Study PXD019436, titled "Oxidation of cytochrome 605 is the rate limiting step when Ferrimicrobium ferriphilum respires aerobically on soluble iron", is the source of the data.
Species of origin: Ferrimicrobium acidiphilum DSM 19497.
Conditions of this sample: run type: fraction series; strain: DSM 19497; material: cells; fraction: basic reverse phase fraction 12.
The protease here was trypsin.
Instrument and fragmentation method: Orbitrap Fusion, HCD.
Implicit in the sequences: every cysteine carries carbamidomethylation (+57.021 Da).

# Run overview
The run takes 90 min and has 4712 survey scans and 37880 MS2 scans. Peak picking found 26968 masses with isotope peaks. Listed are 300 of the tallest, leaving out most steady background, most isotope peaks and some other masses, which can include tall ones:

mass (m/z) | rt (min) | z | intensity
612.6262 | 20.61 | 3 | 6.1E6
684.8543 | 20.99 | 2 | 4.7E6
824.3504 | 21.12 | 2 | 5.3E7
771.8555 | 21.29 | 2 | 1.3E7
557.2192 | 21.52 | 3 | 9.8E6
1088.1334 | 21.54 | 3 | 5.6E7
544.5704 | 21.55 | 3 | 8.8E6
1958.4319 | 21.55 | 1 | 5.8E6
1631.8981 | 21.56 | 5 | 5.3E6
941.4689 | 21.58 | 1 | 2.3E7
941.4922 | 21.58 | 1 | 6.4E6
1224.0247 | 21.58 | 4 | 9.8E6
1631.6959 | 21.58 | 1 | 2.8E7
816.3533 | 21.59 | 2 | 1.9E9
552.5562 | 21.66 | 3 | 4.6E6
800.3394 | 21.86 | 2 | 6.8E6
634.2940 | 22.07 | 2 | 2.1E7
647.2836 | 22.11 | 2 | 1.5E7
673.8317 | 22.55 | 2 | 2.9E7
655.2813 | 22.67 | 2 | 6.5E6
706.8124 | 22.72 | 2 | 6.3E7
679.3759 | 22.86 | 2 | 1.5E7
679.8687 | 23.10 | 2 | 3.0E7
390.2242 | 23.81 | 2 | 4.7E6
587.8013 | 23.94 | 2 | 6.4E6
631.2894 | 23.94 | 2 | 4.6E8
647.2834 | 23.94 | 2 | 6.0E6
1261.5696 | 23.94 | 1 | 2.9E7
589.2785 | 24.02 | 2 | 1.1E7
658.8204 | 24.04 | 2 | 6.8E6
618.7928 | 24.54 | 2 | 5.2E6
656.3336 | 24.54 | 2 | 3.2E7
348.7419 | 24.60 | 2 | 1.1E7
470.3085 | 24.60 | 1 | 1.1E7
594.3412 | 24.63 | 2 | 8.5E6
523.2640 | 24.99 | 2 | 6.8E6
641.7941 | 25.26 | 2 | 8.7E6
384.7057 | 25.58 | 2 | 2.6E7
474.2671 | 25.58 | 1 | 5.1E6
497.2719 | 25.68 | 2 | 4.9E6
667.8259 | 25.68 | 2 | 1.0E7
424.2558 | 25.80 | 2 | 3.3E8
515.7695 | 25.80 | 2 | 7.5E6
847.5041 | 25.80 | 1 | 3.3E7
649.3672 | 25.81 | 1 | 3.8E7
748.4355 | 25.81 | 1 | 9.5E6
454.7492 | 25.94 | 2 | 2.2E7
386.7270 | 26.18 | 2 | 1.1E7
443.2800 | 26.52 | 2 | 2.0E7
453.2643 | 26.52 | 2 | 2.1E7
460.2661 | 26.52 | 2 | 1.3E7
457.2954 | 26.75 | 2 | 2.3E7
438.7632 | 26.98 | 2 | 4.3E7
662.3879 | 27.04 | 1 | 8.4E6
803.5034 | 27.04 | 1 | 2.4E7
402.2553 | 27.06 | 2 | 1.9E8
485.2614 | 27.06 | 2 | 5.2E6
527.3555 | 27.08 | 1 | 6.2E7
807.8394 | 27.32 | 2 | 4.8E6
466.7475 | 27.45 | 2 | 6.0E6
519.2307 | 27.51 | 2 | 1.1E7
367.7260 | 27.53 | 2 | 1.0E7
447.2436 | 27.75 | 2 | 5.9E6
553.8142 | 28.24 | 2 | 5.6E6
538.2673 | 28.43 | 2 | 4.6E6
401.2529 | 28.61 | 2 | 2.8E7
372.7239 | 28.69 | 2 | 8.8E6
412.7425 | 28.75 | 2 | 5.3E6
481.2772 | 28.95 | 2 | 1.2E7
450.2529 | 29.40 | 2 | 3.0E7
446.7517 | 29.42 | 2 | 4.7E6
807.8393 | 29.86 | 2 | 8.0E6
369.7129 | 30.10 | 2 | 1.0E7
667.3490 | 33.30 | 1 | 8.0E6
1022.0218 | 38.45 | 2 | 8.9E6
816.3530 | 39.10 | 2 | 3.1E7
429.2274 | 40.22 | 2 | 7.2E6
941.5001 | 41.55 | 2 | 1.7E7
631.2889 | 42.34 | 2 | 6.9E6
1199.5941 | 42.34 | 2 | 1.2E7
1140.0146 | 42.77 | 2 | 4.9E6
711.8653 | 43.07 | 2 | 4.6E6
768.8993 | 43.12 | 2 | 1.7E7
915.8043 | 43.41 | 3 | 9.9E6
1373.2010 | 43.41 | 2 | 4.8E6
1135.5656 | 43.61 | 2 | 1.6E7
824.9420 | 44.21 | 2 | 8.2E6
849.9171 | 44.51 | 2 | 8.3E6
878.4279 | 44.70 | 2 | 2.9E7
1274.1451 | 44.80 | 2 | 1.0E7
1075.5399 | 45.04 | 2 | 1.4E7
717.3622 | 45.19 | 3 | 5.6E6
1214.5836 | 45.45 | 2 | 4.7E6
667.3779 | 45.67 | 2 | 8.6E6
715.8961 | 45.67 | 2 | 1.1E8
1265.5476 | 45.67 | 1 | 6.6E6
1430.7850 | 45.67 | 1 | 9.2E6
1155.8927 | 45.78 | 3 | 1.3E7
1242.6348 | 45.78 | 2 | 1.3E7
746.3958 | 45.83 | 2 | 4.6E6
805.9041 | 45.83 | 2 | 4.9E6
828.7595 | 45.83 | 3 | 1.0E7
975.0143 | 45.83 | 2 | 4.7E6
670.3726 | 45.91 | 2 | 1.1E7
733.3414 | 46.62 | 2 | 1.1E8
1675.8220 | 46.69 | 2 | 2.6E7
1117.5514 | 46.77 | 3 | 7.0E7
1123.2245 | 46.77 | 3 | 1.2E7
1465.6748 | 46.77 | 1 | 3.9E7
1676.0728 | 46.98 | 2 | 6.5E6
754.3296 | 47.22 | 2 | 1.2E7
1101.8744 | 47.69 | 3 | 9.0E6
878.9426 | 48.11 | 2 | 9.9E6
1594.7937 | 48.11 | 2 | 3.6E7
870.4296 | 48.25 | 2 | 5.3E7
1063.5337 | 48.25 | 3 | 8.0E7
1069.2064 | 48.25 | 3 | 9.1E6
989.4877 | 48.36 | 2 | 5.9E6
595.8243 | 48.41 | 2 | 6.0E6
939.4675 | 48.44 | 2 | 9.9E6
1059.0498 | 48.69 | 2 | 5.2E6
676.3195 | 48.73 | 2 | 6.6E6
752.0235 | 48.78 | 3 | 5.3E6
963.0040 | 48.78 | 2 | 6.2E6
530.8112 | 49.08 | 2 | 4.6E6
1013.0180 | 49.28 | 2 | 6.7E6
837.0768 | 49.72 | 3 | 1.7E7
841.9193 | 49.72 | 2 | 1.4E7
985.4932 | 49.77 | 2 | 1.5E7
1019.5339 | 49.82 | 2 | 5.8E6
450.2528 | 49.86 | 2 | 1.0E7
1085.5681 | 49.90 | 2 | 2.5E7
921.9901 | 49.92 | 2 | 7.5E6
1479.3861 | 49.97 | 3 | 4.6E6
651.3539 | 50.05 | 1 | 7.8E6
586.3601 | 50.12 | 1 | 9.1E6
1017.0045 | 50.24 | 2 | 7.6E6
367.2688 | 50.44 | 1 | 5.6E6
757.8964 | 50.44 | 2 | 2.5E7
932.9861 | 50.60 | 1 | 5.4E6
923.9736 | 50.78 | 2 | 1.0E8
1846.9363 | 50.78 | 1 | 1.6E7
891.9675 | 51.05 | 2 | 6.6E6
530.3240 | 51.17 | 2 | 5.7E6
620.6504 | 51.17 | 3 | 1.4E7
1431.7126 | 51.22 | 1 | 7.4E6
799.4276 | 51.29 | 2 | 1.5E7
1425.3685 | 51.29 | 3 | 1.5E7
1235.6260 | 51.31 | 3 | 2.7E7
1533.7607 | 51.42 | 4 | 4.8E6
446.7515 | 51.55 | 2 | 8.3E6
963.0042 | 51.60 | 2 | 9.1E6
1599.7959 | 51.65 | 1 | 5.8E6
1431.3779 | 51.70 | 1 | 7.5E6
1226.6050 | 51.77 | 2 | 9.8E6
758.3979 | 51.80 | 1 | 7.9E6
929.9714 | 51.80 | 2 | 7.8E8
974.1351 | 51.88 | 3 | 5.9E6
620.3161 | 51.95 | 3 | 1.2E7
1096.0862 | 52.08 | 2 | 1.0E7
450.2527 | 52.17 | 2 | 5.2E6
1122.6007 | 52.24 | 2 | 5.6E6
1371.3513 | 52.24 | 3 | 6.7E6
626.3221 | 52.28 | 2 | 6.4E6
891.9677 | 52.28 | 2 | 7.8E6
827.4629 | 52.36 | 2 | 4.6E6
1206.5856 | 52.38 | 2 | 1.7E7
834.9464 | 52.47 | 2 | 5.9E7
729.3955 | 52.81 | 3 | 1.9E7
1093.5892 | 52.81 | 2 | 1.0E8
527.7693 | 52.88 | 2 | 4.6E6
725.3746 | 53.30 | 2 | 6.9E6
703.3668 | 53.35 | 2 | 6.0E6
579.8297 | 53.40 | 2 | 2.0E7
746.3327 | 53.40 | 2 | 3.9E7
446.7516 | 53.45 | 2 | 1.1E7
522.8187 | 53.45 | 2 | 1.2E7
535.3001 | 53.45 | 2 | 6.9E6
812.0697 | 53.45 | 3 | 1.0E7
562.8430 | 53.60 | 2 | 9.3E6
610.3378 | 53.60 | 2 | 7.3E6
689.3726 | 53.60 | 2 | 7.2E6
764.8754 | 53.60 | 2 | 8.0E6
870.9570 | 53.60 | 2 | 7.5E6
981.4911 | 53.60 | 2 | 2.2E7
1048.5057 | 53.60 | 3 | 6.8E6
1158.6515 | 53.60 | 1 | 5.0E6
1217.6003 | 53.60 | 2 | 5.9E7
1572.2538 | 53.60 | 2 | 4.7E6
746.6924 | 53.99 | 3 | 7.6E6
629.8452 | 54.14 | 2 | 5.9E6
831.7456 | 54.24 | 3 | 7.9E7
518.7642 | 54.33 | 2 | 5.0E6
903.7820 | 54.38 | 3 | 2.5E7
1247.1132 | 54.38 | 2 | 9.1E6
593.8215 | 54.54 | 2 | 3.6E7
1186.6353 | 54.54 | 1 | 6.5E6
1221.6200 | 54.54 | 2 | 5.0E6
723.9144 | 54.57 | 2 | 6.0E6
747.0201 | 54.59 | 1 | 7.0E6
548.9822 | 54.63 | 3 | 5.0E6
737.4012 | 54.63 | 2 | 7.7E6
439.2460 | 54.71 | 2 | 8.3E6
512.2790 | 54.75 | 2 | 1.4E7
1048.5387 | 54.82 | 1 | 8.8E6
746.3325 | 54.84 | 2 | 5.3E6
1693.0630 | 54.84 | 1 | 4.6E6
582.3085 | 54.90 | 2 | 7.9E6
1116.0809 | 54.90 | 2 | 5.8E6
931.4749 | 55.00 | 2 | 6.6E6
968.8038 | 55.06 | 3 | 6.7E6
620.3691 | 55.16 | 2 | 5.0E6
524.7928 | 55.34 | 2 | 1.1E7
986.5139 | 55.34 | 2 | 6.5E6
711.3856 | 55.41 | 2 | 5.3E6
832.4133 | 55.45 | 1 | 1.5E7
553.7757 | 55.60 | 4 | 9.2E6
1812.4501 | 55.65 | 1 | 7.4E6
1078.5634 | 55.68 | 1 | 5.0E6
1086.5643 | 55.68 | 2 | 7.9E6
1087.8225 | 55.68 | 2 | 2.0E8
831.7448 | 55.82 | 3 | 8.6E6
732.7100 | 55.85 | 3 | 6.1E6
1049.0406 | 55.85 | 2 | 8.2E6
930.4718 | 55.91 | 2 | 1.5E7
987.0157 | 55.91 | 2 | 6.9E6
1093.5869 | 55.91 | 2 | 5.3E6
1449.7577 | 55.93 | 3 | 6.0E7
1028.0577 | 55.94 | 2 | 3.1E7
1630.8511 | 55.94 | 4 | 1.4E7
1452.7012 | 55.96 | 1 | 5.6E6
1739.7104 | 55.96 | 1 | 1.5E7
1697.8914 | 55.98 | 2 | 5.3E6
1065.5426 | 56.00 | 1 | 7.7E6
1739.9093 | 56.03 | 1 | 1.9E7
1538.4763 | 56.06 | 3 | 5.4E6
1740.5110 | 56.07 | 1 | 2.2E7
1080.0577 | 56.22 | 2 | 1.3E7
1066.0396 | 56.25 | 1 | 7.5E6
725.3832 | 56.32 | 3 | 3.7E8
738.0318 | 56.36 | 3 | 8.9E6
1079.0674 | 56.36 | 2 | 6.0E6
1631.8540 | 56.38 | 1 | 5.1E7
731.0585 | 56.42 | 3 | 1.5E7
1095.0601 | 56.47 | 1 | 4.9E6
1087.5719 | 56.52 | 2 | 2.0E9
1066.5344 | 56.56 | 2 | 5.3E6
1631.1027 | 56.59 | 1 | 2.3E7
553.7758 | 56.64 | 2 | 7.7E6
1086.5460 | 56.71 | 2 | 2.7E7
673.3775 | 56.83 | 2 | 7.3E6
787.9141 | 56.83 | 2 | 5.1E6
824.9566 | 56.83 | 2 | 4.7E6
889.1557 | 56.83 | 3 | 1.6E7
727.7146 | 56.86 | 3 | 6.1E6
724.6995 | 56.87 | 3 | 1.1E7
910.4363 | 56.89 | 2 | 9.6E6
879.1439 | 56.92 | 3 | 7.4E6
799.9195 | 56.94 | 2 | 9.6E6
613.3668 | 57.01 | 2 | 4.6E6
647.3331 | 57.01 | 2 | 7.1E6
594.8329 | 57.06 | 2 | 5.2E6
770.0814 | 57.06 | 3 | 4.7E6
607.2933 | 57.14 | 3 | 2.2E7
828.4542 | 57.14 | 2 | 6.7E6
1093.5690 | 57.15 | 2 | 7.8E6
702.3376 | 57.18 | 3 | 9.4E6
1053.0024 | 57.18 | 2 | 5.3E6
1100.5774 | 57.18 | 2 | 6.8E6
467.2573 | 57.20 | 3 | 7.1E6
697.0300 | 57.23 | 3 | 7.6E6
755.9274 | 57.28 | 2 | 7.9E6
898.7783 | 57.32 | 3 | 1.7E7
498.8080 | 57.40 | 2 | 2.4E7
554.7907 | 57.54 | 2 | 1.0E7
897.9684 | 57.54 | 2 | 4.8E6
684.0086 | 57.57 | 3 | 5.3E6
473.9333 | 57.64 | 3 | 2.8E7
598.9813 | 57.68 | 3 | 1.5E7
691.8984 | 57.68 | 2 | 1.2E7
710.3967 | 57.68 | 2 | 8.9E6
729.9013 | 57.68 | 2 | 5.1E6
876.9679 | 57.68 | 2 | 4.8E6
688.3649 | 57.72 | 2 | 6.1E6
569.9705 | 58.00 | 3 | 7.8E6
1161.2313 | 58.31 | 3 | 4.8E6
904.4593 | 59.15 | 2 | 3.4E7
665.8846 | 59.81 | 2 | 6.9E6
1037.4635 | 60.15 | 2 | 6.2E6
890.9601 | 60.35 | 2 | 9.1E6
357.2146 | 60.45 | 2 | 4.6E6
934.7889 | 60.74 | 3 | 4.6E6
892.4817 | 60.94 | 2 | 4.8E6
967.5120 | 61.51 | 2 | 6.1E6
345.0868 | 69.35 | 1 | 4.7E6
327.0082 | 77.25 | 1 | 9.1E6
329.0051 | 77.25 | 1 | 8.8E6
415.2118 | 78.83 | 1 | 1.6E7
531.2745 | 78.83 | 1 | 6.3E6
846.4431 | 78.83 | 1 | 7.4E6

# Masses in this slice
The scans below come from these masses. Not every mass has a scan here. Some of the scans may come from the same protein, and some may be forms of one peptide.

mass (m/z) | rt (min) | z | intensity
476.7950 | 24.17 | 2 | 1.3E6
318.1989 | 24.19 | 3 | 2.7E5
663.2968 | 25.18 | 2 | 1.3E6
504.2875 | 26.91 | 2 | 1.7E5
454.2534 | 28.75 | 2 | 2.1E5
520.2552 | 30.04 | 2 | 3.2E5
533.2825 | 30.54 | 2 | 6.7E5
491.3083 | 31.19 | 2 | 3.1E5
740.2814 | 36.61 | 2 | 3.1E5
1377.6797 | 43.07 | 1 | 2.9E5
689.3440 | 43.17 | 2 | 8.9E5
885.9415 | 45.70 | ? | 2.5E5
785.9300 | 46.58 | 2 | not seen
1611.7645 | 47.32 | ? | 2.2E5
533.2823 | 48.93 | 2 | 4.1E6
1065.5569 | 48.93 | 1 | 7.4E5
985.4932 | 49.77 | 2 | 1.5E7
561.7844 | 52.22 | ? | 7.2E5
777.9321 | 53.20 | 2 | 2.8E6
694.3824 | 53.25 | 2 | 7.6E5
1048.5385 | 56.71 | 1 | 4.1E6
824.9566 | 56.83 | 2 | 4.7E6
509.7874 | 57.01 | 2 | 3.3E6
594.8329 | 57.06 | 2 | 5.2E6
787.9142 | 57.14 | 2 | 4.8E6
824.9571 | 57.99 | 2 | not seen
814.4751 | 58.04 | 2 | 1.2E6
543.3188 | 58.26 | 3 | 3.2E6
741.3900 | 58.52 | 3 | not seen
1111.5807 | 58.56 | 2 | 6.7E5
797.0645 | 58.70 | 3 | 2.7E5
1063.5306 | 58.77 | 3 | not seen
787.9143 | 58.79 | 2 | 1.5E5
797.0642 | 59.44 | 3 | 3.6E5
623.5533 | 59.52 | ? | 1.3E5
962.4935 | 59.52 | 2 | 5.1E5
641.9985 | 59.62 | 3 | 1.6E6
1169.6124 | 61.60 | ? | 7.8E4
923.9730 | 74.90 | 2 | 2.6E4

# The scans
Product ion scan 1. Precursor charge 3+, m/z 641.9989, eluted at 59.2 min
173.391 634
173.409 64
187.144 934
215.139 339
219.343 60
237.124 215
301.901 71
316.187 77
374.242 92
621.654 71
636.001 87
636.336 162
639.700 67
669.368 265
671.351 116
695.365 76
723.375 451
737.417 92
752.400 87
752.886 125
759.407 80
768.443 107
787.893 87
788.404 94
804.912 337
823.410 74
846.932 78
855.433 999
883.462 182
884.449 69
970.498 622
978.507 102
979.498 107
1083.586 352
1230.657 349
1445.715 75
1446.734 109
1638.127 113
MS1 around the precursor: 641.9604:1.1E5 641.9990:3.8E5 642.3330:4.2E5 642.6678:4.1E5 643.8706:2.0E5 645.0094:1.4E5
Ion assignments:
374.24,y3+ +NIK
669.37,y6+ +SAH
768.44,y7+ +V
883.46,y8+ +D
970.50,y9+ +S
1083.59,y10+ +L
1230.66,y11+ +F
723.38,y13++ +SQ
804.91,y14++ +Y
855.43,y15++ +T
215.14,b2+ +TL
316.19,b3+ +T
671.35,y12-NH3++
846.93,y15-NH3++
823.41,b7-H2O+
187.14,a2+
636.00,precursor-H2O+++
636.34,precursor-NH3+++
Peptide: TLTYSQFLSDVSAHNIK
ID confidence: 0.99
Competing matches: n/a
From: ATP-dependent zinc metalloprotease FtsH (ftsH1, A0A0D8FZ00)

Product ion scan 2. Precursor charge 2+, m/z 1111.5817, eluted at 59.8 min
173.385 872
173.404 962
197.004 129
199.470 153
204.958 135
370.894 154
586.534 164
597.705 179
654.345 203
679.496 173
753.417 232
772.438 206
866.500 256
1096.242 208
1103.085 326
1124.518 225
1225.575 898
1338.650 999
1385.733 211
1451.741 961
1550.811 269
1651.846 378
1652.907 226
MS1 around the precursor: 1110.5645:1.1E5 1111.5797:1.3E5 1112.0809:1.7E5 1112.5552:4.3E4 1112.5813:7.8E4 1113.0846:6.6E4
Ion assignments:
1124.52,y9+
1225.58,y10+ +T
1338.65,y11+ +L
1451.74,y12+ +L
1550.81,y13+ +V
1651.85,y14+ +T
654.35,b7-H2O+
753.42,b8-H2O+
866.50,b9-H2O+
1103.09,precursor-NH3++
Peptide: LLADGTTVLLTTQYLEEADR
ID confidence: 0.90
Competing matches: n/a
From: Daunorubicin/doxorubicin resistance ATP-binding protein DrrA (drrA1, A0A0D8FWB1)

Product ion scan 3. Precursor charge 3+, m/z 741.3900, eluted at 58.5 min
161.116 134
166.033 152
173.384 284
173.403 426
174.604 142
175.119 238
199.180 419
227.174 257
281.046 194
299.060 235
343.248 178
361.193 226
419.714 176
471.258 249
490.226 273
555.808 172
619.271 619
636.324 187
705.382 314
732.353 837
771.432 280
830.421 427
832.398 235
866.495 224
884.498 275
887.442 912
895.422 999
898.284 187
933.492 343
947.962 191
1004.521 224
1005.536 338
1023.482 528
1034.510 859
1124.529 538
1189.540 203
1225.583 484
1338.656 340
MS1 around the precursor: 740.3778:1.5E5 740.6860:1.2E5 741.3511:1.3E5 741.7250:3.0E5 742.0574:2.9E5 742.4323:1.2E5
Same neutral mass as scan 2, in a different charge state. Shared peaks include that scan's y9+, y10+ and y11+.
Ion assignments:
175.12,y1+ +R
490.23,y4+ +EAD
619.27,y5+ +E
732.35,y6+ +L
895.42,y7+ +Y
1023.48,y8+ +Q
1124.53,y9+ +T
1225.58,y10+ +T
1338.66,y11+ +L
227.17,b2+ +LL
771.43,b8+
884.50,b9+ +L
866.50,b9-H2O+
199.18,a2+
Peptide: LLADGTTVLLTTQYLEEADR
ID confidence: 0.99
Competing matches: n/a
From: Daunorubicin/doxorubicin resistance ATP-binding protein DrrA (drrA1, A0A0D8FWB1)

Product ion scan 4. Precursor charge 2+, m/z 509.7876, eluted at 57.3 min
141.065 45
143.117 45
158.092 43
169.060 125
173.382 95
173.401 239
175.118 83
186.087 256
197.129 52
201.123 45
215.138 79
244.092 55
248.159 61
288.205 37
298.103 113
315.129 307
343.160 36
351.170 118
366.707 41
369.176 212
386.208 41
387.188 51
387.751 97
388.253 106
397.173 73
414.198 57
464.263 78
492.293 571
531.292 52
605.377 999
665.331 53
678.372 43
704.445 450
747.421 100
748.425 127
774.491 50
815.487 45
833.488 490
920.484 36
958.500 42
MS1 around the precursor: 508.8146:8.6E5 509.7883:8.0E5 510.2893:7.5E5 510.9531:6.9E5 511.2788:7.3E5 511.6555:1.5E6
Ion assignments:
175.12,y1+ +R
288.21,y2+ +L
492.29,y4+ +GF
605.38,y5+ +L
704.45,y6+ +V
833.49,y7+ +E
186.09,b2+ +AN
315.13,b3+ +E
414.20,b4+ +V
169.06,b2-NH3+
298.10,b3-NH3+
397.17,b4-NH3+
158.09,a2+
244.09,int(NE)
343.16,int(NEV)
Peptide: ANEVLGFLR
ID confidence: 0.99
Competing matches: n/a
From: Methionine--tRNA ligase (metG, A0A0D8FYT4)

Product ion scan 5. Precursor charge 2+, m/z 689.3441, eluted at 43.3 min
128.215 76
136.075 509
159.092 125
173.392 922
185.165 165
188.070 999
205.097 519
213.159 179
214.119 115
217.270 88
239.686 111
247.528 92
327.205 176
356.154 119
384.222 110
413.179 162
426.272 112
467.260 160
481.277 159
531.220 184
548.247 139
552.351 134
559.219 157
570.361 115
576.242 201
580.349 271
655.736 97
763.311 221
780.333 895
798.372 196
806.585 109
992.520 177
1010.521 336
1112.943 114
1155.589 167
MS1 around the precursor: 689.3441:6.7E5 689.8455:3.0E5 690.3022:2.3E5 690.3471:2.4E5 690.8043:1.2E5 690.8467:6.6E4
Ion assignments:
205.10,y1+ +W
780.33,y7+
213.16,b2+ +IV
327.21,b4+ +GG
426.27,b5+ +V
1010.52,b12+
763.31,y7-NH3+
580.35,b7-H2O+
992.52,b12-H2O+
1155.59,b13-H2O+
185.17,a2+
214.12,int(VGG)
356.15,int(PSGN)
413.18,int(PSGNG)
576.24,int(PSGNGY)
136.08,imm. Y
159.09,imm. W
Peptide: IVGGVATPSGNGYW
ID confidence: 0.90
Competing matches: n/a
From: SCP domain-containing protein (FEAC_26540, A0A0D8FR53)

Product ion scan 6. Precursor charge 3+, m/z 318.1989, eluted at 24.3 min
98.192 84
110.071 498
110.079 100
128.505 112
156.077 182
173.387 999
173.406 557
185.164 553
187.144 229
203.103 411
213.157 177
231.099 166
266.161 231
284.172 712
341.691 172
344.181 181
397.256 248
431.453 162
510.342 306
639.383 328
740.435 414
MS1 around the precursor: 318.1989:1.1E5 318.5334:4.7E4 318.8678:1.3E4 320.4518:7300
Ion assignments:
284.17,y2+ +HK
397.26,y3+ +L
510.34,y4+ +L
639.38,y5+ +E
740.44,y6+ +T
213.16,b2+ +VI
266.16,y2-H2O+
185.16,a2+
203.10,int(TE-CO)
231.10,int(TE)
344.18,int(ITE)
110.07,imm. H
Peptide: VITELLHK
ID confidence: 0.99
Competing matches: n/a
From: Prolyl tripeptidyl peptidase (ptpA3, A0A0D8FQ80)

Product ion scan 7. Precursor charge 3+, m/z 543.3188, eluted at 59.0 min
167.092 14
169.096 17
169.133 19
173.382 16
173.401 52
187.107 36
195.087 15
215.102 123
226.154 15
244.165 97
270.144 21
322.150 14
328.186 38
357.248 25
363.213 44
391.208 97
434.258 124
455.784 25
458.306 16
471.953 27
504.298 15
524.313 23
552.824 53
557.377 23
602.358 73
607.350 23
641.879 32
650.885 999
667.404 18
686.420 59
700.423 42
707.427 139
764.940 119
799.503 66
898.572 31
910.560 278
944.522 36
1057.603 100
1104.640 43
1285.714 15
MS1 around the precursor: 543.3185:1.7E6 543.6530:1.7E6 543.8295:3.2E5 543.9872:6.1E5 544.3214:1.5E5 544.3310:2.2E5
Ion assignments:
244.17,y2+ +PK
357.25,y3+ +L
700.42,y6+ +TIE
910.56,y8+ +PI
455.78,y8++
1104.64,y10+ +GH
552.82,y10++
602.36,y11++ +V
650.89,y12++ +P
434.26,y12+++
707.43,y13++ +I
471.95,y13+++
764.94,y14++ +D
215.10,b2+ +VD
328.19,b3+ +I
524.31,b5+ +PV
226.15,y2-H2O+
641.88,y12-H2O++
187.11,a2+
167.09,int(GH-CO)
195.09,int(GH)
391.21,int(PVGH)
667.40,int(PITIEL)
Peptide: VDIPVGHPITIELPK
ID confidence: 0.99
Competing matches: n/a
From: histidine kinase (tcrY, A0A0D8FYA4)

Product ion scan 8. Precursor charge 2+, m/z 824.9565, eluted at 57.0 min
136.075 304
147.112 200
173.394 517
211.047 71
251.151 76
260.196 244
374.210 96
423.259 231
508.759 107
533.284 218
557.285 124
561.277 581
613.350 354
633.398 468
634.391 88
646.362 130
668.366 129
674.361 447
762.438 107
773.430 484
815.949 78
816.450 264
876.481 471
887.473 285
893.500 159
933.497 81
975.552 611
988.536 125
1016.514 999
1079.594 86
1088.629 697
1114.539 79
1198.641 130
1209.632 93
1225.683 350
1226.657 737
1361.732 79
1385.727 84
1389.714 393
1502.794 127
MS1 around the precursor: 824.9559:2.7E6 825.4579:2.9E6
Ion assignments:
147.11,y1+ +K
260.20,y2+ +L
423.26,y3+ +Y
633.40,y5+ +PL
762.44,y6+ +E
876.48,y7+ +N
975.55,y8+ +V
1088.63,y9+ +L
1225.68,y10+ +H
613.35,y10++
561.28,b5+
674.36,b6+ +L
773.43,b7+ +V
887.47,b8+ +N
1016.51,b9+ +E
508.76,b9++
557.29,b10++ +P
1226.66,b11+ +L
1389.71,b12+ +Y
1502.79,b13+ +L
668.37,y11-H2O++
1209.63,b11-NH3+
533.28,a5+
646.36,a6+
815.95,precursor-H2O++
816.45,precursor-NH3++
251.15,int(HL)
374.21,int(PLY)
136.08,imm. Y
Peptide: (-17.03)-QALQHLVNEPLYLK
ID confidence: 0.99
Competing matches: n/a
From: Bacterial extracellular solute-binding protein (FEAC_15970, A0A0D8FTR0)

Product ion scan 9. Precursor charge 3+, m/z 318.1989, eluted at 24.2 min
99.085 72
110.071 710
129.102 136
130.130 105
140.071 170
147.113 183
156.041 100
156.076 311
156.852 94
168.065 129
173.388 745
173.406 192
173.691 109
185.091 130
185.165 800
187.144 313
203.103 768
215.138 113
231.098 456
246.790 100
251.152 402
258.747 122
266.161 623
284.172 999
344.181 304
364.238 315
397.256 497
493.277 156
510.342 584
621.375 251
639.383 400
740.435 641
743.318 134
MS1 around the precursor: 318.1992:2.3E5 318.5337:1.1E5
The same precursor as scan 6 and at about the same time. Shared peaks include scan 6's y2+, y3+, y4+, y5+ and y6+.
Ion assignments:
147.11,y1+ +K
284.17,y2+ +H
397.26,y3+ +L
510.34,y4+ +L
639.38,y5+ +E
740.44,y6+ +T
129.10,y1-H2O+
266.16,y2-H2O+
621.38,y5-H2O+
185.17,a2+
187.14,int(IT-CO)
203.10,int(TE-CO)
215.14,int(IT)
231.10,int(TE)
251.15,int(LH)
344.18,int(ITE)
364.24,int(LLH)
493.28,int(ELLH)
110.07,imm. H
Peptide: VITELLHK
ID confidence: 0.99
Competing matches: n/a
From: Prolyl tripeptidyl peptidase (ptpA3, A0A0D8FQ80)

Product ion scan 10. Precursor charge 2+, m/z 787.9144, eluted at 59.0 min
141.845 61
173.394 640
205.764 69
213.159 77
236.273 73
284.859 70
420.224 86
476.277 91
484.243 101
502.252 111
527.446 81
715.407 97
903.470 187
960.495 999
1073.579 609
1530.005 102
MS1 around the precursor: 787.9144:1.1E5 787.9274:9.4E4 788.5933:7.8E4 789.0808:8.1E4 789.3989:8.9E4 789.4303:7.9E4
Ion assignments:
715.41,y7+
903.47,y9+ +GM
960.50,y10+ +G
1073.58,y11+ +I
502.25,b5+
484.24,b5-H2O+
Peptide: VDSSLIGGMVAVVGDR
ID confidence: 0.90
Competing matches: n/a
From: ATP synthase subunit delta (atpD2, A0A0D8FWA4)

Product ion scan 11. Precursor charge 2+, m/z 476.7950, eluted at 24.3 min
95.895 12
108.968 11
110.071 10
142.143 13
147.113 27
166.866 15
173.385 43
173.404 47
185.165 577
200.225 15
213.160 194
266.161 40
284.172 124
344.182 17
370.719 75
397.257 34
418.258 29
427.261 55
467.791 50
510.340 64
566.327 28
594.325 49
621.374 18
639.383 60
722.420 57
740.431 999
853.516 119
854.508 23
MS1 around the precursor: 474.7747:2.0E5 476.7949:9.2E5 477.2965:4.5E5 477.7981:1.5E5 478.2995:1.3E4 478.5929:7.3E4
Same neutral mass as scan 6, at another charge and at about the same time. The peaks in common include that scan's b2+, y2+, y3+, y4+, y5+ and y6+.
Ion assignments:
147.11,y1+ +K
284.17,y2+ +H
397.26,y3+ +L
510.34,y4+ +L
639.38,y5+ +E
740.43,y6+ +T
370.72,y6++
853.52,y7+ +I
427.26,y7++
213.16,b2+ +VI
266.16,y2-H2O+
621.37,y5-H2O+
722.42,y6-H2O+
418.26,y7-H2O++
185.17,a2+
467.79,precursor-H2O++
344.18,int(ITE)
110.07,imm. H
Peptide: VITELLHK
ID confidence: 0.99
Competing matches: n/a
From: Prolyl tripeptidyl peptidase (ptpA3, A0A0D8FQ80)

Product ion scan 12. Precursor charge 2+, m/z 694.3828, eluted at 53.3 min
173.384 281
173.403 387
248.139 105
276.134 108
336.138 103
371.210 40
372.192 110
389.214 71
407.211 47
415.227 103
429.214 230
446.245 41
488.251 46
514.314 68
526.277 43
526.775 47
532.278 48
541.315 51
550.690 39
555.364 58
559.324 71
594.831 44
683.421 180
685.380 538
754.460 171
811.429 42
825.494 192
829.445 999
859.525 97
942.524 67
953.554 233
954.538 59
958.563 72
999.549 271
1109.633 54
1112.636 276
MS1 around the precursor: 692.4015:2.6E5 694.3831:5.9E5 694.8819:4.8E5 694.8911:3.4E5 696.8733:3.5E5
Ion assignments:
532.28,y5+
829.45,y8+ +PTV
415.23,y8++
942.52,y9+ +L
999.55,y10+ +G
1112.64,y11+ +L
276.13,b2+ +QF
389.21,b3+ +L
446.25,b4+ +G
559.32,b5+ +L
811.43,y8-H2O+
371.21,b3-H2O+
372.19,b3-NH3+
429.21,b4-NH3+
541.32,b5-H2O+
248.14,a2+
685.38,precursor-H2O++
Peptide: QFLGLPTVADAQK
ID confidence: 0.90
Competing matches: n/a
From: eCIS core domain-containing protein (FEAC_20660, A0A0D8FTE9)

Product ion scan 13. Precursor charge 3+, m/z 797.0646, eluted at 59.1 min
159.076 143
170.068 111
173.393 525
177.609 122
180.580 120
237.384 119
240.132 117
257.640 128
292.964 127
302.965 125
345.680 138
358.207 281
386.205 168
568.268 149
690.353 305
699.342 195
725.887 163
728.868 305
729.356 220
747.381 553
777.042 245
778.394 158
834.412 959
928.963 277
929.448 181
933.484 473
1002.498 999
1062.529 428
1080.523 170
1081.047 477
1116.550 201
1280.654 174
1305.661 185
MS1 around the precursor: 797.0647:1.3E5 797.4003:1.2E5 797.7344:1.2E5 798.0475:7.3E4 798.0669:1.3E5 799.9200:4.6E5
Ion assignments:
690.35,y6+
345.68,y6++
933.48,y9+ +VSG
1062.53,y10+ +E
1305.66,y13+ +GSV
928.96,y18++
1002.50,y19++ +F
1080.52,y21++ +GV
159.08,b2+ +TG
386.21,b5+ +AGV
747.38,b8+ +FDV
834.41,b9+ +S
728.87,b15++
778.39,b16++ +V
729.36,b8-H2O+
Peptide: TGAGVFDVSHLGSVEVSGPEAFAR
ID confidence: 0.90
Competing matches: n/a
From: aminomethyltransferase (gcvT, A0A0D8FXL8)

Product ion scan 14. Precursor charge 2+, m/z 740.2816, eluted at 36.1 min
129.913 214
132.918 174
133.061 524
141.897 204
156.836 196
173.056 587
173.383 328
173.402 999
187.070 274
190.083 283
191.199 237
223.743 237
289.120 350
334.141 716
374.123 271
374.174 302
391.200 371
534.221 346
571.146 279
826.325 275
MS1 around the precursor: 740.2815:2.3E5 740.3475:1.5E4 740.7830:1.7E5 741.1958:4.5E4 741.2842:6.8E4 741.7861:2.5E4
Ion assignments: none
Peptide: not identified

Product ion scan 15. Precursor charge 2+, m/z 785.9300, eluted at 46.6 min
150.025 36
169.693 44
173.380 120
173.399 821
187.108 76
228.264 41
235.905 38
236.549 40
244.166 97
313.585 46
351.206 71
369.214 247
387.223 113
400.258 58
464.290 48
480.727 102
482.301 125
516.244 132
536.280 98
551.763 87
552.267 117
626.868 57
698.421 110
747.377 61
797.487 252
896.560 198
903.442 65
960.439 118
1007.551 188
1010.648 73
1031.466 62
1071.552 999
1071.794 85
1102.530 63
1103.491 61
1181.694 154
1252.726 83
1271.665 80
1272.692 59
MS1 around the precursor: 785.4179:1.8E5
Ion assignments:
400.26,y4+
747.38,y7+ +AEM(+15.99)
1071.55,y11+
536.28,y11++
1271.67,y13+ +SL
187.11,b2+ +SV
387.22,b4+ +IS
1007.55,y11-CH4SO+
369.21,b4-H2O+
482.30,b5-H2O+
Peptide: SVISLPAGVAEM(+15.99)PVGK
ID confidence: 0.90
Competing matches: n/a
From: Inner membrane protein YghB (yghB1, A0A0D8FXS9)

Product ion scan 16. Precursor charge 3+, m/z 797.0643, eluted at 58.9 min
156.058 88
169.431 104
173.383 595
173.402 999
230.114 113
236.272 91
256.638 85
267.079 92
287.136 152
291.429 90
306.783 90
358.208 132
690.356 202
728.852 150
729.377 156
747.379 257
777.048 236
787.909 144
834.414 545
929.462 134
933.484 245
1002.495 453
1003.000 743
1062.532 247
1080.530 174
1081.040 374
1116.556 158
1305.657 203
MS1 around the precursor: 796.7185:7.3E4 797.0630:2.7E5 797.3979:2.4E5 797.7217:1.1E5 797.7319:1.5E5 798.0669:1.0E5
Same precursor as scan 13 and at about the same time. Recurring here: scan 13's b9+, b15++, y6+, y9+, y10+, y13+, y19++ and y21++.
Ion assignments:
690.36,y6+
933.48,y9+ +VSG
1062.53,y10+ +E
1305.66,y13+ +GSV
1002.50,y19++
1080.53,y21++ +GV
230.11,b3+ +TGA
287.14,b4+ +G
747.38,b8+
834.41,b9+ +S
728.85,b15++
729.38,y7-H2O+
1003.00,y19++ isotope
1081.04,y21++ isotope
Peptide: TGAGVFDVSHLGSVEVSGPEAFAR
ID confidence: 0.90
Competing matches: n/a
From: aminomethyltransferase (gcvT, A0A0D8FXL8)

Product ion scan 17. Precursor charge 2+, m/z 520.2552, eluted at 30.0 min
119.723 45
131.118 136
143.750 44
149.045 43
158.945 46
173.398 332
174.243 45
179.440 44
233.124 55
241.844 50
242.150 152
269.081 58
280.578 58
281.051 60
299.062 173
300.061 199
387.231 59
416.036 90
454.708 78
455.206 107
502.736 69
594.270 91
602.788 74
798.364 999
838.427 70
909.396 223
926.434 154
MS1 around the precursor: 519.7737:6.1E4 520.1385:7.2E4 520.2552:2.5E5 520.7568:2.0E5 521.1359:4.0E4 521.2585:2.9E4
Ion assignments:
594.27,y4+
798.36,y6+ +GF
926.43,y7+ +Q
242.15,b2+ +IQ
909.40,y7-NH3+
454.71,y7-H2O++
455.21,y7-NH3++
Peptide: IQGFCWTK
ID confidence: 0.90
Competing matches: n/a
From: Mycothiol synthase (mshD3, A0A0D8FUG1)

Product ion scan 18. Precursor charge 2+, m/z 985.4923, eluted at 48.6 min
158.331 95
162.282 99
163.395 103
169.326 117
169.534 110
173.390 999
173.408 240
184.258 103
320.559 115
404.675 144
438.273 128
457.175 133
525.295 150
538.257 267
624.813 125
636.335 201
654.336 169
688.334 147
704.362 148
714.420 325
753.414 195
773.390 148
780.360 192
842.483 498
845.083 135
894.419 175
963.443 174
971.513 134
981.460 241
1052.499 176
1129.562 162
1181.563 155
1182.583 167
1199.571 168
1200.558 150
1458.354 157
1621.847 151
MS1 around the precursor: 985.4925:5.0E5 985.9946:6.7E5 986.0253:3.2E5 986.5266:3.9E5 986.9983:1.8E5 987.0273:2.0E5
Ion assignments: none
Peptide: no reliable match

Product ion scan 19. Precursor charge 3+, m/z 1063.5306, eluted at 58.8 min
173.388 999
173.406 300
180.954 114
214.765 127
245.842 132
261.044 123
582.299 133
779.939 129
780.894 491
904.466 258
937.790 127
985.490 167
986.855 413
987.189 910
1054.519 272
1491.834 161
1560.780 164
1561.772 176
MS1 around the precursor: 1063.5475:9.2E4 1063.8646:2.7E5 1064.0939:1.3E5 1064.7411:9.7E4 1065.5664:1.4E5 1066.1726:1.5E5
Ion assignments: none
Peptide: not identified

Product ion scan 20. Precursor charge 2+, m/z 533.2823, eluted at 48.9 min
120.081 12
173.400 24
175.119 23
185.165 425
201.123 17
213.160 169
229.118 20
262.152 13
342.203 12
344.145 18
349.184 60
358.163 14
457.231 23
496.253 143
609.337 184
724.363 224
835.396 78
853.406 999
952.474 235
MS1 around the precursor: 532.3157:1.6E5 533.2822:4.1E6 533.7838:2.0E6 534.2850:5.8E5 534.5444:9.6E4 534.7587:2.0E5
Ion assignments:
175.12,y1+ +R
262.15,y2+ +S
349.18,y3+ +S
496.25,y4+ +F
609.34,y5+ +L
724.36,y6+ +D
853.41,y7+ +E
952.47,y8+ +V
213.16,b2+ +IV
342.20,b3+ +E
457.23,b4+ +D
835.40,y7-H2O+
185.17,a2+
201.12,int(VE-CO)
229.12,int(VE)
344.15,int(VED)
358.16,int(EDL)
120.08,imm. F
Peptide: IVEDLFSSR
ID confidence: 0.99
Competing matches: n/a
From: ATP synthase subunit delta (atpD2, A0A0D8FWA4)

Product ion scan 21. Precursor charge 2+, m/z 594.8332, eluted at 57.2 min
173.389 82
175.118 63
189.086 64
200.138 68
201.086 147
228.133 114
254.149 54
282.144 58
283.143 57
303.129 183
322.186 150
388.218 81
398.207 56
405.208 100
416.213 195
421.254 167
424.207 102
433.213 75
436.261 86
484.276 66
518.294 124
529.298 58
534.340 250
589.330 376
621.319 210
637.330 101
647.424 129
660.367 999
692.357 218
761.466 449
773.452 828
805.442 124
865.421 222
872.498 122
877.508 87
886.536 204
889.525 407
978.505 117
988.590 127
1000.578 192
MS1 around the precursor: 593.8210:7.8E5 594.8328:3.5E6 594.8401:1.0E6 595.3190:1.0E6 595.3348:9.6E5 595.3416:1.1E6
Ion assignments:
175.12,y1+ +R
405.21,y3+ +TE
518.29,y4+ +L
589.33,y5+ +A
660.37,y6+ +A
773.45,y7+ +L
886.54,y8+ +L
1000.58,y9+ +N
189.09,b2+ +TS
303.13,b3+ +N
416.21,b4+ +L
529.30,b5+ +L
398.21,b4-H2O+
388.22,a4+
200.14,int(NL-CO)
228.13,int(NL)
Peptide: TSNLLAALTER
ID confidence: 0.99
Competing matches: n/a
From: Chromosome partition protein Smc (smc2, A0A0D8FWG2)
Further peaks fit a co-eluting peptide: EAVQNLLVFR/2 at m/z 594.84, with b2+ 201.09, y2+ 322.19, y3+ 421.25, y4+ 534.34, y5+ 647.42, y6+ 761.47, y7+ 889.53, y8+ 988.59

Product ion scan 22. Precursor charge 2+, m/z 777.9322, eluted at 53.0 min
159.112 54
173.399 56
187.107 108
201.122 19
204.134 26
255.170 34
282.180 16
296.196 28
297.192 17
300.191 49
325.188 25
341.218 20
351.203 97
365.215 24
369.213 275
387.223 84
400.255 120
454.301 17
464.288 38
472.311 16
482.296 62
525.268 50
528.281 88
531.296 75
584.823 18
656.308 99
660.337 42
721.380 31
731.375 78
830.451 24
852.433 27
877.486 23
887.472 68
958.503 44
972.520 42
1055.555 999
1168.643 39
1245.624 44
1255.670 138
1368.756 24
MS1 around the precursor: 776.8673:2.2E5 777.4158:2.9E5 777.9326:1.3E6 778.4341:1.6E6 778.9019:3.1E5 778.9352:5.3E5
Against scan 15, the neutral mass is about 16.00 Da lighter. Shared peaks include scan 15's b2+, b4+ and y4+. Shifted by that mass, divided by the ion's charge: that scan's y7+ to 731.38, y11+ to 1055.56, y11++ to 528.28, y13+ to 1255.67.
Ion assignments:
204.13,y2+ +GK
400.26,y4+ +PV
531.30,y5+ +M
660.34,y6+ +E
731.38,y7+ +A
830.45,y8+ +V
887.47,y9+ +G
958.50,y10+ +A
1055.56,y11+ +P
528.28,y11++
1168.64,y12+ +L
584.82,y12++
1255.67,y13+ +S
1368.76,y14+ +I
187.11,b2+ +SV
300.19,b3+ +I
387.22,b4+ +S
282.18,b3-H2O+
369.21,b4-H2O+
482.30,b5-H2O+
159.11,a2+
201.12,int(IS)
325.19,int(PAGV)
525.27,int(PAGVAE)
Peptide: SVISLPAGVAEMPVGK
ID confidence: 0.99
Competing matches: n/a
From: Inner membrane protein YghB (yghB1, A0A0D8FXS9)

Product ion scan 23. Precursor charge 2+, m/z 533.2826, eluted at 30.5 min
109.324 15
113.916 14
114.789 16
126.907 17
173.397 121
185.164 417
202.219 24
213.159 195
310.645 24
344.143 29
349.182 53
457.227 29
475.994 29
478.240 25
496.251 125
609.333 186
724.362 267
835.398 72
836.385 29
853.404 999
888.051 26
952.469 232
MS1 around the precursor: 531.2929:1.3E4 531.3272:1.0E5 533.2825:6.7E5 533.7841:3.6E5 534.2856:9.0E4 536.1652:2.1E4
Same precursor as scan 20, but 18 min earlier. Shared peaks include scan 20's b2+, b4+, y3+, y4+, y5+, y6+, y7+ and y8+.
Ion assignments:
349.18,y3+ +SSR
496.25,y4+ +F
609.33,y5+ +L
724.36,y6+ +D
853.40,y7+ +E
952.47,y8+ +V
213.16,b2+ +IV
457.23,b4+ +ED
478.24,y4-H2O+
835.40,y7-H2O+
185.16,a2+
344.14,int(VED)
Peptide: IVEDLFSSR
ID confidence: 0.99
Competing matches: n/a
From: ATP synthase subunit delta (atpD2, A0A0D8FWA4)

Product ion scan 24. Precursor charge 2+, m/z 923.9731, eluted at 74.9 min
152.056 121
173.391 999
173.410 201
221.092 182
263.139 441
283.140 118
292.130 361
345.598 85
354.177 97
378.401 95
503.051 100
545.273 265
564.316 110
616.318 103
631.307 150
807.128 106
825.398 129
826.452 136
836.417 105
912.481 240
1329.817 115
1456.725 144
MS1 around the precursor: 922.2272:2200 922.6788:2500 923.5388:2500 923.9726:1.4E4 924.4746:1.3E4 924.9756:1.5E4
Ion assignments: none
Peptide: not identified

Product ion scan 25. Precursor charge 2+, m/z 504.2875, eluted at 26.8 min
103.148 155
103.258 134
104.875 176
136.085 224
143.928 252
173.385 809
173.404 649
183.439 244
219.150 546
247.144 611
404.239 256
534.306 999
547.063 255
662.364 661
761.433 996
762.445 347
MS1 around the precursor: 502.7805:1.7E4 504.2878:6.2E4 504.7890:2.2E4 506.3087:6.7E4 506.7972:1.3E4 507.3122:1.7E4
Ion assignments:
534.31,y4+
662.36,y5+ +Q
761.43,y6+ +V
247.14,b2+ +VF
219.15,a2+
Peptide: VFVQPYVR
ID confidence: 0.80
Competing matches: none of these - 0.20
From: RNA polymerase-associated protein RapA (rapA, A0A0D8FVN3), if the peptide is right

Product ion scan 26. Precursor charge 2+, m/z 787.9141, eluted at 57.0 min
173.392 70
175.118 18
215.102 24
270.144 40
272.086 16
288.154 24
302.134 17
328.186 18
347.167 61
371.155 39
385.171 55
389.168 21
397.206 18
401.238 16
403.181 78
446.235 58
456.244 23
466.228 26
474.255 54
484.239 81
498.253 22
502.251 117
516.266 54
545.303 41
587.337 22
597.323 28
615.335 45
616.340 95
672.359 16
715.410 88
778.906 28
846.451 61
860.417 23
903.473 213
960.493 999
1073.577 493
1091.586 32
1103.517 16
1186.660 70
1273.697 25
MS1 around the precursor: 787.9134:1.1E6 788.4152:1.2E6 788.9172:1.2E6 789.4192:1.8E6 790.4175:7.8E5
Same precursor as scan 10, but 2 min earlier. Recurring here: that scan's b5+, y7+, y9+, y10+ and y11+.
Ion assignments:
175.12,y1+ +R
347.17,y3+ +GD
446.24,y4+ +V
545.30,y5+ +V
616.34,y6+ +A
715.41,y7+ +V
846.45,y8+ +M
903.47,y9+ +G
960.49,y10+ +G
1073.58,y11+ +I
1186.66,y12+ +L
1273.70,y13+ +S
215.10,b2+ +VD
302.13,b3+ +S
389.17,b4+ +S
502.25,b5+ +L
615.34,b6+ +I
672.36,b7+ +G
860.42,b9+ +GM
371.16,b4-H2O+
484.24,b5-H2O+
597.32,b6-H2O+
474.26,a5+
587.34,a6+
778.91,precursor-H2O++
270.14,int(SSL-H2O)
288.15,int(SSL)
401.24,int(SSLI)
403.18,int(DSSL)
Peptide: VDSSLIGGMVAVVGDR
ID confidence: 0.99
Competing matches: n/a
From: ATP synthase subunit delta (atpD2, A0A0D8FWA4)

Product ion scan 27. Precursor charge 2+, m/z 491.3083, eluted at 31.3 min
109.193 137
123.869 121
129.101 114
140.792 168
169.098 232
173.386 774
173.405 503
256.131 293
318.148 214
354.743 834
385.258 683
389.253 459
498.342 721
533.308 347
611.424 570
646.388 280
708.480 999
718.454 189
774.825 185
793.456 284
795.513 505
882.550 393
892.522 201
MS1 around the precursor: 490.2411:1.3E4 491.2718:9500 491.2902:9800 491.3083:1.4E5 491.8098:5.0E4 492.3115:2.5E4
Ion assignments:
385.26,y3+ +PLR
498.34,y4+ +L
611.42,y5+ +L
708.48,y6+ +P
354.74,y6++
795.51,y7+ +S
882.55,y8+ +S
389.25,y7-H2O++
169.10,b2-H2O+
256.13,b3-H2O+
Peptide: VSSPLLPLR
ID confidence: 0.99
Competing matches: n/a
From: Multidrug resistance protein Stp (stp1, A0A0D8FU50)

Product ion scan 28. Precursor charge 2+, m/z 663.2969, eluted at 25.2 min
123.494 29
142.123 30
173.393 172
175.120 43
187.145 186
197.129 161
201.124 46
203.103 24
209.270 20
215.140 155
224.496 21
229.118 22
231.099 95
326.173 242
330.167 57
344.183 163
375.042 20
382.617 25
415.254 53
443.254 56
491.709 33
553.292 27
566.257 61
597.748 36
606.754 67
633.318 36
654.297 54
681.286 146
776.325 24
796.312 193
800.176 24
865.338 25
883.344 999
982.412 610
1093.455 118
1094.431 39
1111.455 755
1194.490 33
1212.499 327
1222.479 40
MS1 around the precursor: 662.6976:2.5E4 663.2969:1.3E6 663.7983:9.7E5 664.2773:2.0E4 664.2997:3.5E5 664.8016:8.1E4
Ion assignments:
175.12,y1+ +R
566.26,y4+ +EFD
681.29,y5+ +D
796.31,y6+ +D
883.34,y7+ +S
982.41,y8+ +V
491.71,y8++
1111.46,y9+ +E
1212.50,y10+ +T
606.75,y10++
215.14,b2+ +IT
344.18,b3+ +E
443.25,b4+ +V
865.34,y7-H2O+
1093.46,y9-H2O+
1094.43,y9-NH3+
1194.49,y10-H2O+
597.75,y10-H2O++
197.13,b2-H2O+
326.17,b3-H2O+
187.15,a2+
415.25,a4+
654.30,precursor-H2O++
201.12,int(EV-CO)
203.10,int(TE-CO)
229.12,int(EV)
231.10,int(TE)
330.17,int(TEV)
Peptide: ITEVSDDEFDR
ID confidence: 0.99
Competing matches: n/a
From: 3-oxoacyl-[acyl-carrier-protein] reductase FabG (fabG4, A0A0D8FQT8)

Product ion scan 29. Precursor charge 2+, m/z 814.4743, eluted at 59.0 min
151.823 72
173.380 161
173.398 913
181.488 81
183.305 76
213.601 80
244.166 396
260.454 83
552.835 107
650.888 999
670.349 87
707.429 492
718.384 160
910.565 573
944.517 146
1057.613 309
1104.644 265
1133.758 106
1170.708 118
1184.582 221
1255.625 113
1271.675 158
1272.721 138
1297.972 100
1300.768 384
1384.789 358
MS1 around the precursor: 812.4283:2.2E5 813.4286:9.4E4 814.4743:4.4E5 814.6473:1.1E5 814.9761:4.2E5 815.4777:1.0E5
Same neutral mass as scan 7, in a different charge state and at about the same time. The peaks in common include scan 7's y2+, y8+, y10+, y12++ and y13++.
Ion assignments:
244.17,y2+ +PK
910.57,y8+
1104.64,y10+ +GH
1300.77,y12+ +PV
650.89,y12++
707.43,y13++ +I
718.38,b7+
1384.79,b13+
Peptide: VDIPVGHPITIELPK
ID confidence: 0.90
Competing matches: n/a
From: histidine kinase (tcrY, A0A0D8FYA4)

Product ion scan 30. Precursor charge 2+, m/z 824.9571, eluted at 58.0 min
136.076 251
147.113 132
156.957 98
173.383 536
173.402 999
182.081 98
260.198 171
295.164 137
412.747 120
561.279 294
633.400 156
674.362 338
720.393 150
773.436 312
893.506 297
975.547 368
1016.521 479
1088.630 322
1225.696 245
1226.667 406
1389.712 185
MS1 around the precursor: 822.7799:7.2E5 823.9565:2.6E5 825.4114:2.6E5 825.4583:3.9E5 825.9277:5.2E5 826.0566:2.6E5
Same precursor as scan 8. Recurring here: that scan's b11+, b12+, y1+, y2+, y5+, y8+, y9+ and y10+.
Ion assignments:
147.11,y1+ +K
260.20,y2+ +L
633.40,y5+ +PLY
975.55,y8+ +VNE
1088.63,y9+ +L
1225.70,y10+ +H
561.28,b5+
674.36,b6+ +L
773.44,b7+ +V
1016.52,b9+ +NE
1226.67,b11+ +PL
1389.71,b12+ +Y
136.08,imm. Y
Peptide: (-17.03)-QALQHLVNEPLYLK
ID confidence: 0.99
Competing matches: n/a
From: Bacterial extracellular solute-binding protein (FEAC_15970, A0A0D8FTR0)

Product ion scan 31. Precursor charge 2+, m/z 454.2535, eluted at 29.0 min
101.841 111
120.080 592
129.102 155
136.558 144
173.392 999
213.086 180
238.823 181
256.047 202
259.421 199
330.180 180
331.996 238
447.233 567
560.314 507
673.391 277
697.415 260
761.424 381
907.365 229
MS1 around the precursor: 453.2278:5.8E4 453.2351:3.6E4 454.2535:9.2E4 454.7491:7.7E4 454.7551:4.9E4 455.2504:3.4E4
Ion assignments:
560.31,y6+
673.39,y7+ +I
330.18,b3-H2O+
120.08,imm. F
Peptide: FSIGGALSR
ID confidence: 0.90
Competing matches: n/a
From: Salicylate biosynthesis isochorismate synthase (pchA, A0A0D8FUA3)

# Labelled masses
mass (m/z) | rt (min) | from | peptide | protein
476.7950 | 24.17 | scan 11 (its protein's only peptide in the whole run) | VITELLHK | ptpA3 (rests on one peptide)
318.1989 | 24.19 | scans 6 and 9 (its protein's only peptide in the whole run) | VITELLHK | ptpA3 (rests on one peptide)
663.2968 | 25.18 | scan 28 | ITEVSDDEFDR | fabG4
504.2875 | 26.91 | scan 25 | VFVQPYVR (uncertain) | rapA, if the peptide is right
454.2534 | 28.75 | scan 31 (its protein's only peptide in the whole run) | FSIGGALSR | pchA (rests on one peptide)
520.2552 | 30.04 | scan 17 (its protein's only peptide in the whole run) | IQGFCWTK | mshD3 (rests on one peptide)
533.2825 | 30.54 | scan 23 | IVEDLFSSR | atpD2
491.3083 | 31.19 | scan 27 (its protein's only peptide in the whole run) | VSSPLLPLR | stp1 (rests on one peptide)
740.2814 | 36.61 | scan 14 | unknown | -
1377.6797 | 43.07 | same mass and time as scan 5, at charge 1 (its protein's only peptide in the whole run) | IVGGVATPSGNGYW | SCP domain-containing protein (A0A0D8FR53) (rests on one peptide)
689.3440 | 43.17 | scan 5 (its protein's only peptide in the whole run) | IVGGVATPSGNGYW | SCP domain-containing protein (A0A0D8FR53) (rests on one peptide)
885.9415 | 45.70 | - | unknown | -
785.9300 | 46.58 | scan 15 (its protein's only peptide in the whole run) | SVISLPAGVAEM(+15.99)PVGK | yghB1 (rests on one peptide)
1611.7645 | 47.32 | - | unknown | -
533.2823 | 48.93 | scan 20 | IVEDLFSSR | atpD2
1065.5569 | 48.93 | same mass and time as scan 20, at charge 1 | IVEDLFSSR | atpD2
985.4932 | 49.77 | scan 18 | unknown | -
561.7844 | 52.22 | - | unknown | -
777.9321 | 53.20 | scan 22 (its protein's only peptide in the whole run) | SVISLPAGVAEMPVGK | yghB1 (rests on one peptide)
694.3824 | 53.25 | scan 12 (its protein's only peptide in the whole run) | QFLGLPTVADAQK | eCIS core domain-containing protein (A0A0D8FTE9) (rests on one peptide)
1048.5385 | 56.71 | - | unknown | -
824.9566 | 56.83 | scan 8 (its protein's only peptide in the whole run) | (-17.03)-QALQHLVNEPLYLK | Bacterial extracellular solute-binding protein (A0A0D8FTR0) (rests on one peptide)
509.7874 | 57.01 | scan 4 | ANEVLGFLR | metG
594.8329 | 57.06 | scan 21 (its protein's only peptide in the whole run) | TSNLLAALTER | smc2 (rests on one peptide)
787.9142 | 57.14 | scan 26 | VDSSLIGGMVAVVGDR | atpD2
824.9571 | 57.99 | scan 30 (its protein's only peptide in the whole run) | (-17.03)-QALQHLVNEPLYLK | Bacterial extracellular solute-binding protein (A0A0D8FTR0) (rests on one peptide)
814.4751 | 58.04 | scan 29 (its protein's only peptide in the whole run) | VDIPVGHPITIELPK | tcrY (rests on one peptide)
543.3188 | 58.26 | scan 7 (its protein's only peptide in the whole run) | VDIPVGHPITIELPK | tcrY (rests on one peptide)
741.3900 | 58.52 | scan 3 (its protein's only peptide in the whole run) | LLADGTTVLLTTQYLEEADR | drrA1 (rests on one peptide)
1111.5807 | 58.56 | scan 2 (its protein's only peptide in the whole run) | LLADGTTVLLTTQYLEEADR | drrA1 (rests on one peptide)
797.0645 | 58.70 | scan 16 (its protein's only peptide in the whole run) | TGAGVFDVSHLGSVEVSGPEAFAR | gcvT (rests on one peptide)
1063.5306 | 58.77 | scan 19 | unknown | -
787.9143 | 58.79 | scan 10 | VDSSLIGGMVAVVGDR | atpD2
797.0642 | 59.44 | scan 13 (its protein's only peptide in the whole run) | TGAGVFDVSHLGSVEVSGPEAFAR | gcvT (rests on one peptide)
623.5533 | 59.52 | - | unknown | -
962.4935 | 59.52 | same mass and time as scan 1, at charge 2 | TLTYSQFLSDVSAHNIK | ftsH1
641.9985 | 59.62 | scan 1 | TLTYSQFLSDVSAHNIK | ftsH1
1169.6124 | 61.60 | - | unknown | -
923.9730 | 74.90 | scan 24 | unknown | -

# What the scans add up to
- Scans 10, 20, 23 and 26: 2 peptides of ATP synthase subunit delta (atpD2, A0A0D8FWA4). These scans cover residues 170-178 and 253-268 of its 288 residues.